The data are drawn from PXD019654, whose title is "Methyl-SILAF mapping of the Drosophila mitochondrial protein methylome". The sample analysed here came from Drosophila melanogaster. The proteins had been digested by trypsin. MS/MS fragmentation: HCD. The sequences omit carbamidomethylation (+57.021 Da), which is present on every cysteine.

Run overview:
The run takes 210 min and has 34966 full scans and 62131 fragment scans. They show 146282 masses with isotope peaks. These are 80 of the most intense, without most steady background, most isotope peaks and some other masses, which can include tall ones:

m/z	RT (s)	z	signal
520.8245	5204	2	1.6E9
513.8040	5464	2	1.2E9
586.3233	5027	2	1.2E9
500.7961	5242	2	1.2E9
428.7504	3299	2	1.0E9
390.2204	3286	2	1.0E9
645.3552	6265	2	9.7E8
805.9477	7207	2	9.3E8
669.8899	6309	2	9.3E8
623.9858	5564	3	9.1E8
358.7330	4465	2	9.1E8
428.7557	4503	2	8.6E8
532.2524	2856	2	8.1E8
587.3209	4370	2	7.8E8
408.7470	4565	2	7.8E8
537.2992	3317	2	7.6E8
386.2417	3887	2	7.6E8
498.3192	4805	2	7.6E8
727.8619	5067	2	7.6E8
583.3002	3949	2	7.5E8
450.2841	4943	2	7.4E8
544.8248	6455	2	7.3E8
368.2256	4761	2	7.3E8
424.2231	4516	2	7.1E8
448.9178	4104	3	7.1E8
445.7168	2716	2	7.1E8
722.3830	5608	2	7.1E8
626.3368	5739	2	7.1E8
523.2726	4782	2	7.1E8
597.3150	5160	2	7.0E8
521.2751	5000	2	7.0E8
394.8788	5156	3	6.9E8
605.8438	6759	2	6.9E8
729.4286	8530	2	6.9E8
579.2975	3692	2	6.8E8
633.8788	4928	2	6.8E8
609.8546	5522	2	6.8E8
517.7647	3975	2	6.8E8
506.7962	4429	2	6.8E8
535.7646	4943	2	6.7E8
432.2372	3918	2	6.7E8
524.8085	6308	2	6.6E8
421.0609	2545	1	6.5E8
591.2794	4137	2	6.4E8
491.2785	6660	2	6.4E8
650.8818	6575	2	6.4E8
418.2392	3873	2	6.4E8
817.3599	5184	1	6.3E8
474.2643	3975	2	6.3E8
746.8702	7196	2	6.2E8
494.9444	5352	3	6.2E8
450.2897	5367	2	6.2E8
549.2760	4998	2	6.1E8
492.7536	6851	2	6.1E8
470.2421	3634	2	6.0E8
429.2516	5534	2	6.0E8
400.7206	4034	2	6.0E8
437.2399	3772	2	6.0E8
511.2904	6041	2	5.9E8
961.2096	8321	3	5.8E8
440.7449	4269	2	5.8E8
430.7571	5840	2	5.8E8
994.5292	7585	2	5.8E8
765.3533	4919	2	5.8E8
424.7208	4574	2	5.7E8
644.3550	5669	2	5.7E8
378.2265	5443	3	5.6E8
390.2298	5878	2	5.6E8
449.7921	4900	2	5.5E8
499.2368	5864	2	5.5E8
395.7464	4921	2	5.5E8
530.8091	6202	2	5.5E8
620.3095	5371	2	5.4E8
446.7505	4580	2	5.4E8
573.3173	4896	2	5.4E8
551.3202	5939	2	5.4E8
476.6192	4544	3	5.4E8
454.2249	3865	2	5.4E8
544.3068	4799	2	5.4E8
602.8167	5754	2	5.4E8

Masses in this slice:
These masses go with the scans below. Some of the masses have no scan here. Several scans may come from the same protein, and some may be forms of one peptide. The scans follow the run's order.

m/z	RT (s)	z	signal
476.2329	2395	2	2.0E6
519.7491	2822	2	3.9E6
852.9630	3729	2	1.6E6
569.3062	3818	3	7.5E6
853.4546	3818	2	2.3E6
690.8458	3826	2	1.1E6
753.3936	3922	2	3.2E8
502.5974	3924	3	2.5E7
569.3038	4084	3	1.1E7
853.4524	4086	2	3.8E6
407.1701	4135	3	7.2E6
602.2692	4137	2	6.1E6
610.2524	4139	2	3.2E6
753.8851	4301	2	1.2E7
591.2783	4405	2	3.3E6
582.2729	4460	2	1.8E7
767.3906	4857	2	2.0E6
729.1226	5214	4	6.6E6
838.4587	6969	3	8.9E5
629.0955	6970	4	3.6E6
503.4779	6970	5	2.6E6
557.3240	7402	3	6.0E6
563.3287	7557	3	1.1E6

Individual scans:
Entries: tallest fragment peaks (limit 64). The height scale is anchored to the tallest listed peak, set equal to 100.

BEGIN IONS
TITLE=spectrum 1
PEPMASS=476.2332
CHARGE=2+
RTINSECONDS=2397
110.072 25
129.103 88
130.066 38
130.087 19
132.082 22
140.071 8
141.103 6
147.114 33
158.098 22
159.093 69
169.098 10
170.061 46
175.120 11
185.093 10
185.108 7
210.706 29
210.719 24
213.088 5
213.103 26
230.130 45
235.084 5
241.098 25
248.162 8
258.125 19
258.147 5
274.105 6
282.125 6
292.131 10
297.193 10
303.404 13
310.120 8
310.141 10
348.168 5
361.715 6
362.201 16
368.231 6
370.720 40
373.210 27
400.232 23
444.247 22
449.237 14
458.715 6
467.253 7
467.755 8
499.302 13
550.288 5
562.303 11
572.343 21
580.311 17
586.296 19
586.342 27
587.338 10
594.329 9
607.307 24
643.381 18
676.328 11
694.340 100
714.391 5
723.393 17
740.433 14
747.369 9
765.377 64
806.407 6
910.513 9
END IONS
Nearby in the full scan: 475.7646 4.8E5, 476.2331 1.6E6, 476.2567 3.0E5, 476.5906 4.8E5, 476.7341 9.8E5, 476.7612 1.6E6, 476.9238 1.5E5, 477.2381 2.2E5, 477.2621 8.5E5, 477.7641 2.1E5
Interpreted peaks: 694.34 [y7] | 129.10 [y1-H2O] | 159.09 [W immonium] | 765.38 [y8] | 230.13 [a2] | 147.11 [y1] | 607.31 [y6] | 130.09 [y1-NH3] | 258.13 [b2] | 362.20 [y3] | 449.24 [y4] | 676.33 [y7-H2O] | 747.37 [y8-H2O] | 248.16 [y2] | 550.29 [y5]
Leading candidate: WASGTSNTK
How sure: 0.99
Close rivals: none

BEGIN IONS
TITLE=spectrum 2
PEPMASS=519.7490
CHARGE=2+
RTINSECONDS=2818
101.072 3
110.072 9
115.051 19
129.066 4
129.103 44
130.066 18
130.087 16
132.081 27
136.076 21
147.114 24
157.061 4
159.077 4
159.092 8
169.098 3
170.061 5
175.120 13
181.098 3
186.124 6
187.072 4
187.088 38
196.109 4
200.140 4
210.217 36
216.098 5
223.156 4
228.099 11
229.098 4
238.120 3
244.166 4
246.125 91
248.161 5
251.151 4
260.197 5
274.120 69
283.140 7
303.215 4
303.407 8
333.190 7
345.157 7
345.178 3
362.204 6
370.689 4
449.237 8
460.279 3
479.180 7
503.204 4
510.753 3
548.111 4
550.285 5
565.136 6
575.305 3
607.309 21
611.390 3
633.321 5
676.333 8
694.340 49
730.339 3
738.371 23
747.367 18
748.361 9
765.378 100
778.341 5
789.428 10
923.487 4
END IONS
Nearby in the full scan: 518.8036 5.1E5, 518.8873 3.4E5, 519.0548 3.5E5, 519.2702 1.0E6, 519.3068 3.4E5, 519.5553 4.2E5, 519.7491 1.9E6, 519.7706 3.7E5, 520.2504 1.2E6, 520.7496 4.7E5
Relative to scan 1, the neutral mass is about 87.03 Da heavier. Shared peaks include scan 1's y1, y2, y3, y4, y5, y6, y7 and y8. Shifted by that mass: that scan's b2 to 345.16 (b3 here).
Interpreted peaks: 765.38 [y8] | 246.13 [a2] | 274.12 [b2] | 694.34 [y7] | 129.10 [y1-H2O] | 147.11 [y1] | 607.31 [y6] | 747.37 [y8-H2O] | 130.09 [y1-NH3] | 449.24 [y4] | 676.33 [y7-H2O] | 159.09 [W immonium] | 345.16 [b3] | 362.20 [y3] | 216.10 [int(NT)] | 248.16 [y2] | 550.29 [y5] | 159.08 [int(AS)] | 345.18 [y3-NH3]
Leading candidate: SWASGTSNTK
How sure: 0.99
Close rivals: none

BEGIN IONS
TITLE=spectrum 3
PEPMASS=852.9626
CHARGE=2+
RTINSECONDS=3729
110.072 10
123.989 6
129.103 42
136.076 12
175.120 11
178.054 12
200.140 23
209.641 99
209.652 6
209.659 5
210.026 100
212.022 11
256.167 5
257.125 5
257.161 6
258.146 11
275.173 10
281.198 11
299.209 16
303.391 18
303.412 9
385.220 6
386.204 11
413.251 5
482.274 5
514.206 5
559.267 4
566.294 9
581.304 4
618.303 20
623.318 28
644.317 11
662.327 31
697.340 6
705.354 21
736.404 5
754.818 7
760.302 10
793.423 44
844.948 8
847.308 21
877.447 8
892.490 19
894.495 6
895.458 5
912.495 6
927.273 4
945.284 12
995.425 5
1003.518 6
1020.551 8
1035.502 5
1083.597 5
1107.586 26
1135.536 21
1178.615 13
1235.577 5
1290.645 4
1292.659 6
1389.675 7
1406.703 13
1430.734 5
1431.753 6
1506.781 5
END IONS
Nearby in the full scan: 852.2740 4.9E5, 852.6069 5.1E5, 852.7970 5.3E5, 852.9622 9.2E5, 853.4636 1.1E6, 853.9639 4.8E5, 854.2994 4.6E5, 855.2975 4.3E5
Interpreted peaks: 793.42 [y7] | 129.10 [y1-H2O] | 623.32 [y5] | 1107.59 [y10] | 200.14 [b2] | 892.49 [y8] | 299.21 [b3] | 1178.62 [y11] | 1406.70 [y13] | 136.08 [Y immonium] | 386.20 [y3-NH3] | 258.15 [y2-NH3] | 281.20 [b3-H2O] | 275.17 [y2] | 566.29 [y4] | 1020.55 [y9] | 1389.68 [y13-NH3] | 1292.66 [y12] | 385.22 [y3-H2O] | 257.16 [y2-H2O] | 1003.52 [y9-NH3] | 912.50 [b9] | 736.40 [y6] | 413.25 [b4] | 895.46 [b9-NH3] | 1430.73 [b14] | 581.30 [b6-NH3]
Leading candidate: AKVNNASQVGLGYQQK
How sure: 0.99
Close rivals: none

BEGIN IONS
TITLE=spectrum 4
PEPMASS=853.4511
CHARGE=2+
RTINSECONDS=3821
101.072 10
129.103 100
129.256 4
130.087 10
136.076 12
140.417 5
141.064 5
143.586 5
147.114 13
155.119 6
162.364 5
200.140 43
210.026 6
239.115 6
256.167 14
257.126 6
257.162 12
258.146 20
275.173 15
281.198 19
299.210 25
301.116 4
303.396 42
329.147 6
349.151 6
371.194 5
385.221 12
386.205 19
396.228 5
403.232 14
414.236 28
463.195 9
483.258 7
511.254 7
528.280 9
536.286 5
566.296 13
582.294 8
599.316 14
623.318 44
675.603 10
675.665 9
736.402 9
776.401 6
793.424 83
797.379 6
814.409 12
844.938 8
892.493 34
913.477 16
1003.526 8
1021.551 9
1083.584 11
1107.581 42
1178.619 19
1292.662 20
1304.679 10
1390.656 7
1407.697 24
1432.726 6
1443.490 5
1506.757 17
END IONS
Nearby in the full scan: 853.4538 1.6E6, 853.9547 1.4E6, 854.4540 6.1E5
Compared with scan 3, the neutral mass is about 0.98 Da heavier. The peaks in common include scan 3's y4, y5, y6, y7, y8, y10, y11 and y12. Moved by the same mass: that scan's b4 to 414.24, b9 to 913.48, y13 to 1407.70.
Interpreted peaks: 129.10 [y1-H2O] | 793.42 [y7] | 623.32 [y5] | 200.14 [b2] | 1107.58 [y10] | 892.49 [y8] | 414.24 [b4] | 299.21 [b3] | 1407.70 [y13] | 258.15 [y2-NH3] | 1292.66 [y12] | 1178.62 [y11] | 281.20 [b3-H2O] | 386.21 [y3-NH3] | 1506.76 [y14] | 913.48 [b9] | 275.17 [y2] | 403.23 [y3] | 599.32 [b6] | 566.30 [y4] | 147.11 [y1] | 814.41 [b8] | 136.08 [Y immonium] | 385.22 [y3-H2O] | 257.16 [y2-H2O] | 1083.58 [b11] | 101.07 [Q immonium] | 130.09 [y1-NH3] | 528.28 [b5] | 736.40 [y6] | 1003.53 [y9-NH3] | 582.29 [b6-NH3] | 844.94 [p-NH3(2+)] | 1390.66 [y13-NH3] | 511.25 [b5-NH3] | 797.38 [b8-NH3] | 257.13 [int(QQ)] | 776.40 [y7-NH3] | 349.15 [int(GYQ)] | 329.15 [int(VN[+0.9840]N)] | 396.23 [b4-H2O] | 301.12 [int(N[+0.9840]NA)]
Leading candidate: AKVN[+0.9840]NASQVGLGYQQK
How sure: 0.99
Close rivals: none

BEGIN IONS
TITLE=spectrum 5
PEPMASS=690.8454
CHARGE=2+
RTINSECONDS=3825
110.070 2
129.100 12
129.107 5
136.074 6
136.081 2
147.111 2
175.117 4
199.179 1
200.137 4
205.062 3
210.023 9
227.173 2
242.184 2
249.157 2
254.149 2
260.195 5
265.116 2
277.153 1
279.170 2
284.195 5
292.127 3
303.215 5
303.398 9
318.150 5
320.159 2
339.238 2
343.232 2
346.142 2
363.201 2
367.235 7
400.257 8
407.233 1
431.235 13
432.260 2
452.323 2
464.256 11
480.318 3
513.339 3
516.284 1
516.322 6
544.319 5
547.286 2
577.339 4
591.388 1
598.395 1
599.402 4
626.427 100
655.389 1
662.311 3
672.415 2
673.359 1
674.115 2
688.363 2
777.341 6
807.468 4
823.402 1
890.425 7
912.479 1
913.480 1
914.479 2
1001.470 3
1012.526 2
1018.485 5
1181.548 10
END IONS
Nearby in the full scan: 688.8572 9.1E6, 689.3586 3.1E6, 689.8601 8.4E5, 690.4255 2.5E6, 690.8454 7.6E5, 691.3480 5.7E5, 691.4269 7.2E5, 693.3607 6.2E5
Interpreted peaks: 1181.55 [y10] | 890.43 [y8] | 777.34 [y7] | 136.07 [Y immonium] | 1018.49 [y9] | 200.14 [b2] | 175.12 [y1] | 662.31 [y6] | 1001.47 [y9-NH3] | 547.29 [y5] | 363.20 [b3] | 432.26 [y4]
Leading candidate: AKYQLDDDASVR
How sure: 0.99
Close rivals: none

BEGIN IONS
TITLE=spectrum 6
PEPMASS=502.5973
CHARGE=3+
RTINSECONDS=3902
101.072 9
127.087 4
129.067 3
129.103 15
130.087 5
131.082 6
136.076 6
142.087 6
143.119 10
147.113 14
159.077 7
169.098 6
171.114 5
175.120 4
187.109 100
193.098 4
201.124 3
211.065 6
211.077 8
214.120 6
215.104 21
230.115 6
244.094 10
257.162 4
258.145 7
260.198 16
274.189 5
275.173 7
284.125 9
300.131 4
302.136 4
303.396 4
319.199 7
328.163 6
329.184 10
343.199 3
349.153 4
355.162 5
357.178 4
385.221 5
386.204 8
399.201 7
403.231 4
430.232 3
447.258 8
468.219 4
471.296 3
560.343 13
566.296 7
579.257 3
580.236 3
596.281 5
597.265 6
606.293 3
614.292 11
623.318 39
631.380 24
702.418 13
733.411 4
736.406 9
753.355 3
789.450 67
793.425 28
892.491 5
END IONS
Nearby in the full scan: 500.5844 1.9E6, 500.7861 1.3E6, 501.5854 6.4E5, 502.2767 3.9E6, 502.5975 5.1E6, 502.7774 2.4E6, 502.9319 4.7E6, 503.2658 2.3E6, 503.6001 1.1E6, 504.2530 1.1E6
Compared with scan 3, this peptide measures about 199.14 Da lighter. Recurring here: that scan's y2, y4, y5, y6, y7 and y8.
Interpreted peaks: 623.32 [y5] | 793.43 [y7] | 129.10 [y1-H2O] | 147.11 [y1] | 614.29 [b6] | 101.07 [Q immonium] | 736.41 [y6] | 386.20 [y3-NH3] | 275.17 [y2] | 258.15 [y2-NH3] | 566.30 [y4] | 399.20 [b4] | 214.12 [b2] | 597.27 [b6-NH3] | 136.08 [Y immonium] | 328.16 [b3] | 596.28 [b6-H2O] | 130.09 [y1-NH3] | 385.22 [y3-H2O] | 892.49 [y8] | 257.16 [y2-H2O] | 300.13 [int(NNA)] | 468.22 [b5-H2O] | 349.15 [int(GYQ)] | 403.23 [y3] | 753.36 [b8-NH3] | 606.29 [y5-NH3]
Leading candidate: VNNASQVGLGYQQK
How sure: 0.99
Close rivals: none

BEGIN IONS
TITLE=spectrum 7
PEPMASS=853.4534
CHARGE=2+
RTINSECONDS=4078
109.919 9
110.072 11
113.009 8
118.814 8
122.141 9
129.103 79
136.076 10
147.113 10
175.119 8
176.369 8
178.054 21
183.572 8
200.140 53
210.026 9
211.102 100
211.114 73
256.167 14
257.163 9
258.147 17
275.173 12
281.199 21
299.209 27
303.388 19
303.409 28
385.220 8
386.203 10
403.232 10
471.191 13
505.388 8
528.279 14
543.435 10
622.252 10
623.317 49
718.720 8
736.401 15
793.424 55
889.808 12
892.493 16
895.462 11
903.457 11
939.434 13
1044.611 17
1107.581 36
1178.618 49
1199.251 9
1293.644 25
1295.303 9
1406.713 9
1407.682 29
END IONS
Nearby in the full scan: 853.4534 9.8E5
The same precursor as scan 4, but 4 min later. A modification may sit on another residue here, which would move the fragments between the two sites. The peaks in common include scan 4's y3, y5, y6, y7, y8, y10, y11 and y13.
Interpreted peaks: 129.10 [y1-H2O] | 793.42 [y7] | 200.14 [b2] | 1178.62 [y11] | 623.32 [y5] | 1107.58 [y10] | 1407.68 [y13] | 299.21 [b3] | 1293.64 [y12] | 281.20 [b3-H2O] | 258.15 [y2-NH3] | 892.49 [y8] | 736.40 [y6] | 528.28 [b5] | 275.17 [y2] | 895.46 [b9-H2O] | 147.11 [y1] | 403.23 [y3] | 386.20 [y3-NH3] | 136.08 [Y immonium] | 257.16 [y2-H2O] | 385.22 [y3-H2O]
Leading candidate: AKVNN[+0.9840]ASQVGLGYQQK
How sure: 0.95
Close rivals: none

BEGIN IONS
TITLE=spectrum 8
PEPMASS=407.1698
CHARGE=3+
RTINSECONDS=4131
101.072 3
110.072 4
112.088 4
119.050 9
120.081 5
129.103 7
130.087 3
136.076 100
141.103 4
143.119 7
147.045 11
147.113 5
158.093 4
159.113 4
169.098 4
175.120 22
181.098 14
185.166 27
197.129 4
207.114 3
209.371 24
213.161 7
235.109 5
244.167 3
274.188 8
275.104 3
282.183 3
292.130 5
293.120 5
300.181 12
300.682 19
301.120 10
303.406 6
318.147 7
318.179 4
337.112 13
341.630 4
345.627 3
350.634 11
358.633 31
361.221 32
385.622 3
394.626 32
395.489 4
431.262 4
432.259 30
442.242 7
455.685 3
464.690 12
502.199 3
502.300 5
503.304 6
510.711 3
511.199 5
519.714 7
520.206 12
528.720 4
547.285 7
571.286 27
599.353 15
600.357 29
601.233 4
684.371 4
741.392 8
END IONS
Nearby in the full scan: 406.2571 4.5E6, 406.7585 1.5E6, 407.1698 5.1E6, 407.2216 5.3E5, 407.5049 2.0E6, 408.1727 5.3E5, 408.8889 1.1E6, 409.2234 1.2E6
Compared with scan 5, this peptide measures about 161.19 Da lighter. Recurring here: scan 5's y1, y4 and y5.
Interpreted peaks: 136.08 [Y immonium] | 361.22 [y3] | 432.26 [y4] | 175.12 [y1] | 464.69 [y8(2+)] | 520.21 [y9-NH3(2+)] | 350.63 [y6(2+)] | 274.19 [y2] | 547.29 [y5] | 519.71 [y9-H2O(2+)] | 292.13 [b2] | 158.09 [y1-NH3] | 341.63 [y6-H2O(2+)] | 528.72 [y9(2+)] | 112.09 [R-NH3 immonium] | 455.69 [y8-H2O(2+)] | 275.10 [b2-NH3] | 101.07 [Q immonium]
Leading candidate: YQLDDDASVR + a calcium ion in place of two protons (+37.947 Da) (site open)
How sure: 0.90
Close rivals: none

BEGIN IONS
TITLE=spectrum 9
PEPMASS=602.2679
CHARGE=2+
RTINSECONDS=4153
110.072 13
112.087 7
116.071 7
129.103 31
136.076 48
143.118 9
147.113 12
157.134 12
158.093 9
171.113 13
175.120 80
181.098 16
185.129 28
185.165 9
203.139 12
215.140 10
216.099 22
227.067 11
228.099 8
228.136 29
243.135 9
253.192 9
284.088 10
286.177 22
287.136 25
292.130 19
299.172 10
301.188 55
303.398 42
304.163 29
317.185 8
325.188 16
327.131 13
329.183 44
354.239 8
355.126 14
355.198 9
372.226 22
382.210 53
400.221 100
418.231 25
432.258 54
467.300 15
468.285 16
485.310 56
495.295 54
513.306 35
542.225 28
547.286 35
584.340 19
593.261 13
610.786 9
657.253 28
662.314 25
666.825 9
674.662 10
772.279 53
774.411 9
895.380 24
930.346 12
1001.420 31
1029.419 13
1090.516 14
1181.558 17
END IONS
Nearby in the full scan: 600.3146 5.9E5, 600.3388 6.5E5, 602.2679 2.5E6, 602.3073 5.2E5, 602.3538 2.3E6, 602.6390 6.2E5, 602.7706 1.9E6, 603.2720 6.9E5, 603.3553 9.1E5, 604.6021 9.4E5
Relative to scan 8, this peptide measures about 15.97 Da lighter. Recurring here: scan 8's b2, y1, y4 and y5.
Interpreted peaks: 175.12 [y1] | 432.26 [y4] | 772.28 [b6] | 136.08 [Y immonium] | 547.29 [y5] | 1001.42 [a9] | 657.25 [b5] | 542.23 [b4] | 662.31 [y6] | 895.38 [y8-NH3] | 292.13 [b2] | 593.26 [p-H2O(2+)] | 1029.42 [b9] | 930.35 [b8] | 158.09 [y1-NH3] | 112.09 [R-NH3 immonium]
Leading candidate: YQLDDDASVR, carrying a sodium ion in place of a proton (+21.982 Da) at an undetermined site
How sure: 0.90
Close rivals: none

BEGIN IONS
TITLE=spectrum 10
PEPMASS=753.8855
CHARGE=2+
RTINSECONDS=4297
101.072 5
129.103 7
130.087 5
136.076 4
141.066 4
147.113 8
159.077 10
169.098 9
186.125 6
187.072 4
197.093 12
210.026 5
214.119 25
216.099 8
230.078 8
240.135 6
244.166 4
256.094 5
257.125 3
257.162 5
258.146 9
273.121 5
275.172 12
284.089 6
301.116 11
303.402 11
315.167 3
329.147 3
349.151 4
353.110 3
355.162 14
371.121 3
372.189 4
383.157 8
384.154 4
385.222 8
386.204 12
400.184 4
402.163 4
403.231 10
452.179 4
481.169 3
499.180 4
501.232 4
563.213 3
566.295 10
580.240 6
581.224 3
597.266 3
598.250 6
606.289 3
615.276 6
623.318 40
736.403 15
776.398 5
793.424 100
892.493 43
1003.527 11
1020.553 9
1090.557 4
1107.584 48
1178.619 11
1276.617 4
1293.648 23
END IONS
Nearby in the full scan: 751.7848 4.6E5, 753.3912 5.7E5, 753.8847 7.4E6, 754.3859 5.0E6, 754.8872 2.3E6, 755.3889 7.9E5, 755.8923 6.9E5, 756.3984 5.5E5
Compared with scan 6, this peptide measures about 0.99 Da heavier. The peaks in common include that scan's y1, y2, y3, y4, y5, y6, y7 and y8. Shifted by that mass: that scan's b3 to 329.15, b4 to 400.18, b6 to 615.28.
Interpreted peaks: 793.42 [y7] | 1107.58 [y10] | 892.49 [y8] | 623.32 [y5] | 214.12 [b2] | 1293.65 [y12] | 736.40 [y6] | 386.20 [y3-NH3] | 275.17 [y2] | 197.09 [b2-NH3] | 301.12 [int(NN[+0.9840]A)] | 1178.62 [y11] | 1003.53 [y9-NH3] | 566.30 [y4] | 403.23 [y3] | 159.08 [int(AS)] | 1020.55 [y9] | 258.15 [y2-NH3] | 216.10 [int(SQ)] | 147.11 [y1] | 385.22 [y3-H2O] | 230.08 [int(NN[+0.9840])] | 383.16 [b4-NH3] | 129.10 [y1-H2O] | 598.25 [b6-NH3] | 615.28 [b6] | 186.13 [a2] | 257.16 [y2-H2O] | 776.40 [y7-NH3] | 130.09 [y1-NH3] | 101.07 [Q immonium] | 136.08 [Y immonium] | 141.07 [int(AS-H2O)] | 187.07 [int(N[+0.9840]A)] | 400.18 [b4] | 372.19 [a4] | 349.15 [int(GYQ)] | 402.16 [int(N[+0.9840]ASQ)] | 1090.56 [y10-NH3] | 1276.62 [y12-NH3] | 315.17 [int(SQV)] | 597.27 [b6-H2O] | 606.29 [y5-NH3] | 257.13 [int(QQ)] | 329.15 [b3]
Leading candidate: VNN[+0.9840]ASQVGLGYQQK
How sure: 0.99
Close rivals: none

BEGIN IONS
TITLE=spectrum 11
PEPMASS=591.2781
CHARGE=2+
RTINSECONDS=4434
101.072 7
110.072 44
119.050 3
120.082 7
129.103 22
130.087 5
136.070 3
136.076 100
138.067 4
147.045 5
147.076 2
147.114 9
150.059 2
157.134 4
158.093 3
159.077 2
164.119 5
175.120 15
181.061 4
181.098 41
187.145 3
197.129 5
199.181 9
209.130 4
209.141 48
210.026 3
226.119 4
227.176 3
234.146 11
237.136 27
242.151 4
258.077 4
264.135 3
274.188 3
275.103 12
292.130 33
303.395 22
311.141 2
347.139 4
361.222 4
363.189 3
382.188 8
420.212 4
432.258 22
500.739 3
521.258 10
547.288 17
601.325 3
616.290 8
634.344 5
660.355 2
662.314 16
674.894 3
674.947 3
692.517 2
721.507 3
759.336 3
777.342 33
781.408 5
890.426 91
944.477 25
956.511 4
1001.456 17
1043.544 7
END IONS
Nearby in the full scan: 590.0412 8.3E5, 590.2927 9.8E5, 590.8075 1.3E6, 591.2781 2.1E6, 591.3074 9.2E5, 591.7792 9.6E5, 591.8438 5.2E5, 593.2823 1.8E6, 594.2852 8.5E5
Against scan 9, the neutral mass is about 21.98 Da lighter. Shared peaks include scan 9's b2, y1, y4, y5 and y6.
Interpreted peaks: 136.08 [Y immonium] | 890.43 [y8] | 777.34 [y7] | 292.13 [b2] | 432.26 [y4] | 1001.46 [y9-NH3] | 547.29 [y5] | 662.31 [y6] | 175.12 [y1] | 275.10 [b2-NH3] | 101.07 [Q immonium] | 361.22 [y3] | 242.15 [int(QL)] | 158.09 [y1-NH3] | 500.74 [y9-H2O(2+)] | 759.34 [y7-H2O] | 274.19 [y2] | 264.14 [a2] | 159.08 [int(AS)]
Leading candidate: YQLDDDASVR
How sure: 0.99
Close rivals: none
Probably mixed in: HVYFITGESK/2 at m/z 590.81, with 147.11 [y1] | 234.15 [y2] | 237.14 [b2] | 363.19 [y3] | 420.21 [y4] | 521.26 [y5] | 634.34 [y6] | 660.36 [b5] | 781.41 [y7] | 944.48 [y8] | 1043.54 [y9]

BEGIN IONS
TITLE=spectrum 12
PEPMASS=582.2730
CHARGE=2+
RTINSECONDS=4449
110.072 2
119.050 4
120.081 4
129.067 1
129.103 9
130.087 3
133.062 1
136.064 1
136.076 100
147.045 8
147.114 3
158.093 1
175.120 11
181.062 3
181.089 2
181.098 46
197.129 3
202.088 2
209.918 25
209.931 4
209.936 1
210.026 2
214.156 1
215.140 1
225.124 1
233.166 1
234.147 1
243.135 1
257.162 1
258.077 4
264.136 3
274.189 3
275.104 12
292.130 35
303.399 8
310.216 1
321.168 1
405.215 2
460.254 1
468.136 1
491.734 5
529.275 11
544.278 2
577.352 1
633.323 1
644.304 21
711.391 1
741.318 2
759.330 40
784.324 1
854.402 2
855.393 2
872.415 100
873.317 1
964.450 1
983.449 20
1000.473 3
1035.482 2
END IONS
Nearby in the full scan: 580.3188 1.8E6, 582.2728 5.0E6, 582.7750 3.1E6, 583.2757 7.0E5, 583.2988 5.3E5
Against scan 11, the neutral mass is about 18.01 Da lighter. The peaks in common include that scan's b2, y1 and y2. Moved by the same mass: scan 11's y5 to 529.28, y6 to 644.30, y7 to 759.33, y8 to 872.42.
Interpreted peaks: 872.42 [y8] | 136.08 [Y immonium] | 759.33 [y7] | 292.13 [b2] | 644.30 [y6] | 983.45 [y9-NH3] | 275.10 [b2-NH3] | 529.28 [y5] | 175.12 [y1] | 491.73 [y9-H2O(2+)] | 264.14 [a2] | 1000.47 [y9] | 274.19 [y2] | 405.22 [b3] | 741.32 [y7-H2O] | 854.40 [y8-H2O] | 855.39 [y8-NH3] | 257.16 [y2-NH3] | 158.09 [y1-NH3]
Leading candidate: YQLDDD[-18.0106]ASVR
How sure: 0.70
Close rivals: YQLDDDAS[-18.0106]VR, probability 0.15; another sequence or form, probability 0.15
The doubt is over which residue is modified.

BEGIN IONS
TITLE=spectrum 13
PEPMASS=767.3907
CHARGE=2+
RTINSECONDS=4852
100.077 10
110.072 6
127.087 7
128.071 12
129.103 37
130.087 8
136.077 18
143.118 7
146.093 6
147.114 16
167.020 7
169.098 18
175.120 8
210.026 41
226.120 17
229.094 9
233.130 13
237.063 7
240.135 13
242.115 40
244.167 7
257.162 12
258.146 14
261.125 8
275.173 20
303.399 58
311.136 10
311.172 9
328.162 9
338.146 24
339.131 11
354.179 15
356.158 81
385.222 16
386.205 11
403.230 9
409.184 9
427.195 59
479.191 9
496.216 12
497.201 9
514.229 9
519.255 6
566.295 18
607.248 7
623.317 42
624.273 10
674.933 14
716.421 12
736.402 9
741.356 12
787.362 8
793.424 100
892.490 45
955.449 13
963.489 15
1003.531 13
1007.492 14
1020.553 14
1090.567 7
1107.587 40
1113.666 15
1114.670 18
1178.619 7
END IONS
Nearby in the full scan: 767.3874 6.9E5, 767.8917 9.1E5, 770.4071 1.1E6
Against scan 6, this peptide measures about 28.00 Da heavier. The peaks in common include scan 6's y1, y2, y3, y4, y5, y6, y7 and y8. Shifted by that mass: that scan's b2 to 242.12, b3 to 356.16, b4 to 427.20.
Interpreted peaks: 793.42 [y7] | 356.16 [b3] | 427.20 [b4] | 892.49 [y8] | 623.32 [y5] | 242.12 [b2] | 1107.59 [y10] | 129.10 [y1-H2O] | 338.15 [b3-H2O] | 275.17 [y2] | 136.08 [Y immonium] | 566.30 [y4] | 147.11 [y1] | 385.22 [y3-H2O] | 1020.55 [y9] | 258.15 [y2-NH3] | 1003.53 [y9-NH3] | 496.22 [b5-H2O] | 257.16 [y2-H2O] | 741.36 [b7] | 128.07 [b1] | 386.21 [y3-NH3] | 339.13 [b3-NH3] | 624.27 [b6-H2O] | 100.08 [a1] | 497.20 [b5-NH3] | 736.40 [y6] | 514.23 [b5] | 328.16 [a3] | 229.09 [int(NN)] | 403.23 [y3] | 409.18 [b4-H2O] | 130.09 [y1-NH3] | 1178.62 [y11] | 1090.57 [y10-NH3]
Leading candidate: [+27.9949]-VNNASQVGLGYQQK
How sure: 0.85
Close rivals: another sequence or form, probability 0.15

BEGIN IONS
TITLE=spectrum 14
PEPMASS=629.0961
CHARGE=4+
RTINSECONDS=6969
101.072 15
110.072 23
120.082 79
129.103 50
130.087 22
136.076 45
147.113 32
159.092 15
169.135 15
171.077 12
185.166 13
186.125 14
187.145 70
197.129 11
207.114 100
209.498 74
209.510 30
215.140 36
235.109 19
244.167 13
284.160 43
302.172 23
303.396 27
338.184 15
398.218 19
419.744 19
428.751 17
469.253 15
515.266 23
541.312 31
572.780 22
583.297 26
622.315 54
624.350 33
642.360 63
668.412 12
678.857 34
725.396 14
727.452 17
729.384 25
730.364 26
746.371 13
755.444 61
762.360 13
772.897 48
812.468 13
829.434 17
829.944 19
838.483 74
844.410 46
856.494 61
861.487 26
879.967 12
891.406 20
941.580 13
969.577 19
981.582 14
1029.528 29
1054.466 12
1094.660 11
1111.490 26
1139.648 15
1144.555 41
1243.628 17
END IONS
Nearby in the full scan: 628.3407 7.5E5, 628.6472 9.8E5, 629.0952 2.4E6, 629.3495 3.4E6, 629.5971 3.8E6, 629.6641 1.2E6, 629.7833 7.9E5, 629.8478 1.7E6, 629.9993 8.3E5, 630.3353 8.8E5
Interpreted peaks: 120.08 [F immonium] | 838.48 [b8-H2O] | 187.15 [int(TL-CO)] | 642.36 [b6] | 856.49 [b8] | 755.44 [b7] | 622.32 [y12(2+)] | 129.10 [y1-H2O] | 772.90 [y15(2+)] | 844.41 [y8] | 284.16 [int(TLS-H2O)] | 1144.56 [y11] | 215.14 [int(TL)] | 678.86 [y13(2+)] | 624.35 [b6-H2O] | 147.11 [y1] | 541.31 [b5] | 1029.53 [y10] | 583.30 [y6] | 730.36 [y7] | 729.38 [y14(2+)] | 302.17 [int(TLS)] | 110.07 [H immonium] | 515.27 [y10(2+)] | 572.78 [y11(2+)] | 130.09 [y1-NH3] | 398.22 [y4] | 969.58 [b9] | 419.74 [b8-H2O(2+)] | 428.75 [b8(2+)] | 727.45 [a7] | 1243.63 [y12] | 829.43 [y16(2+)] | 469.25 [y5] | 1139.65 [b11-H2O] | 186.13 [int(GK)] | 941.58 [a9] | 879.97 [y17(2+)] | 197.13 [int(TL-H2O)]
Leading candidate: LRDGVTLTLSTLVDGKNFNAGGHK
How sure: 0.99
Close rivals: none

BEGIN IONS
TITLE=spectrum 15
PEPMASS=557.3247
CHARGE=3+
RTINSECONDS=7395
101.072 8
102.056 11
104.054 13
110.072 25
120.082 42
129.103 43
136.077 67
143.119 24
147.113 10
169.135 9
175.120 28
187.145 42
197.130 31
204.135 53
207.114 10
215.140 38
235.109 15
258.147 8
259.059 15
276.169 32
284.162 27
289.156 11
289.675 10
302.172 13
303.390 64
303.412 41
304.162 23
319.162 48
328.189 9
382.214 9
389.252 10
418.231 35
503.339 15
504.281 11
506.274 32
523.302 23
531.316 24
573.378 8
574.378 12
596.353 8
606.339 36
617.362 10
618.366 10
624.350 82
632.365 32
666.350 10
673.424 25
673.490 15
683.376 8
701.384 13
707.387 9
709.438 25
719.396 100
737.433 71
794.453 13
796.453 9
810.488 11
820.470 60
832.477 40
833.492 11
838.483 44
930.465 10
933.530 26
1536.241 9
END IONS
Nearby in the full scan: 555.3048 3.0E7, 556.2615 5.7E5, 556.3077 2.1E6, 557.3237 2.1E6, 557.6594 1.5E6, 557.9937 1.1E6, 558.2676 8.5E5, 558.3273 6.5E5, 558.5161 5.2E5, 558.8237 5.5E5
Interpreted peaks: 719.40 [y7] | 624.35 [b6] | 737.43 [b7] | 820.47 [b8-H2O] | 204.14 [y2] | 319.16 [y3] | 838.48 [b8] | 129.10 [y1-H2O] | 187.15 [int(TL-CO)] | 832.48 [y8] | 215.14 [int(TL)] | 606.34 [b6-H2O] | 418.23 [y4] | 506.27 [b5-NH3] | 632.37 [y6] | 197.13 [int(TL-H2O)] | 284.16 [int(TLS-H2O)] | 933.53 [y9] | 709.44 [a7] | 531.32 [y5] | 523.30 [b5] | 304.16 [b6-NH3(2+)] | 701.38 [y7-H2O] | 302.17 [int(TLS)] | 810.49 [a8] | 147.11 [y1] | 328.19 [int(LVD)] | 258.15 [int(GVT)] | 596.35 [a6]
Leading candidate: LRD[-18.0106]GVTLTLSTLVDGK
How sure: 0.80
Close rivals: another sequence or form, probability 0.20

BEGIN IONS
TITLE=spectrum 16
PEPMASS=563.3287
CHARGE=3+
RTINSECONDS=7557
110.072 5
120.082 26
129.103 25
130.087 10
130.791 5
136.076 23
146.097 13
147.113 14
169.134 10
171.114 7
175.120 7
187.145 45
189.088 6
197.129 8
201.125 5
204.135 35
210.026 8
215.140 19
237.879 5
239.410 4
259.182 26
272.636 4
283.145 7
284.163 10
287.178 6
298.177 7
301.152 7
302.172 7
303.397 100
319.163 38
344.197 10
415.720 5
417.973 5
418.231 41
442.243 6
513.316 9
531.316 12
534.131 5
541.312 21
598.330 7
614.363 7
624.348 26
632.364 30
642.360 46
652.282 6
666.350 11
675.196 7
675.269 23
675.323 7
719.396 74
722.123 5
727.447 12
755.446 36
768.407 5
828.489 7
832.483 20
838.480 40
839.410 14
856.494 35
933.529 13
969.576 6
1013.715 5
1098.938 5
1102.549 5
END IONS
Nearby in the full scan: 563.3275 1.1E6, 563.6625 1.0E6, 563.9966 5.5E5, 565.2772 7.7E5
Compared with scan 14, the neutral mass is about 825.39 Da lighter. Recurring here: scan 14's b5, b6, b7, b8, b9 and y1. Moved by the same mass: scan 14's y10 to 204.14 (y2 here), y11 to 319.16 (y3 here), y12 to 418.23 (y4 here).
Interpreted peaks: 719.40 [y7] | 642.36 [b6] | 187.15 [int(TL-CO)] | 418.23 [y4] | 838.48 [b8-H2O] | 319.16 [y3] | 755.45 [b7] | 204.14 [y2] | 856.49 [b8] | 632.36 [y6] | 624.35 [b6-H2O] | 129.10 [y1-H2O] | 541.31 [b5] | 832.48 [y8] | 215.14 [int(TL)] | 147.11 [y1] | 933.53 [y9] | 727.45 [a7] | 531.32 [y5] | 284.16 [int(TLS-H2O)] | 130.09 [y1-NH3] | 513.32 [a5] | 197.13 [int(TL-H2O)] | 302.17 [int(TLS)] | 614.36 [a6] | 301.15 [y3-H2O] | 442.24 [b4] | 969.58 [b9] | 189.09 [int(ST)] | 201.13 [int(VT)]
Leading candidate: LRDGVTLTLSTLVDGK
How sure: 0.99
Close rivals: none

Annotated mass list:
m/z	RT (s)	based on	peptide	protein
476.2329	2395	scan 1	WASGTSNTK	porin
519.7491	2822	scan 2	SWASGTSNTK	porin
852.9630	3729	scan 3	AKVNNASQVGLGYQQK	porin
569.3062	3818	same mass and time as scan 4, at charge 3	AKVN[+0.9840]NASQVGLGYQQK	porin
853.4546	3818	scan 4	AKVN[+0.9840]NASQVGLGYQQK	porin
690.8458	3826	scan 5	AKYQLDDDASVR	porin
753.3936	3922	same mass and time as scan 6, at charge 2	VNNASQVGLGYQQK	porin
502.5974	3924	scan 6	VNNASQVGLGYQQK	porin
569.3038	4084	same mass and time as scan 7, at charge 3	AKVNN[+0.9840]ASQVGLGYQQK	porin
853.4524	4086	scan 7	AKVNN[+0.9840]ASQVGLGYQQK	porin
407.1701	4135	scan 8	YQLDDDASVR, carrying a calcium ion in place of two protons (+37.947 Da) at an undetermined site	porin
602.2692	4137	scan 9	YQLDDDASVR with a sodium ion in place of a proton (+21.982 Da); the site is not settled	porin
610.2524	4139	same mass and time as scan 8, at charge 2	YQLDDDASVR, carrying a calcium ion in place of two protons (+37.947 Da) at an undetermined site	porin
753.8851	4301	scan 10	VNN[+0.9840]ASQVGLGYQQK	porin
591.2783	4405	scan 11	YQLDDDASVR	porin
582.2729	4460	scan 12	YQLDDD[-18.0106]ASVR (site uncertain)	porin
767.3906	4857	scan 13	[+27.9949]-VNNASQVGLGYQQK	porin
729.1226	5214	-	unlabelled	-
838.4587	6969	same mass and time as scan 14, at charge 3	LRDGVTLTLSTLVDGKNFNAGGHK	porin
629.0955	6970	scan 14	LRDGVTLTLSTLVDGKNFNAGGHK	porin
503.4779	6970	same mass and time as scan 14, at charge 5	LRDGVTLTLSTLVDGKNFNAGGHK	porin
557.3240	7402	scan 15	LRD[-18.0106]GVTLTLSTLVDGK (uncertain)	porin, if the peptide is right
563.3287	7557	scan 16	LRDGVTLTLSTLVDGK	porin

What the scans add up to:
- Scans 1, 2, 3, 4, 5, 6, 7, 8, 9, 10, 11, 12, 13, 14 and 16: 8 peptides of Voltage-dependent anion-selective channel (porin, Q94920). These scans cover residues 208-217 and 222-273 of its 282 residues. Scan 15 may belong here too.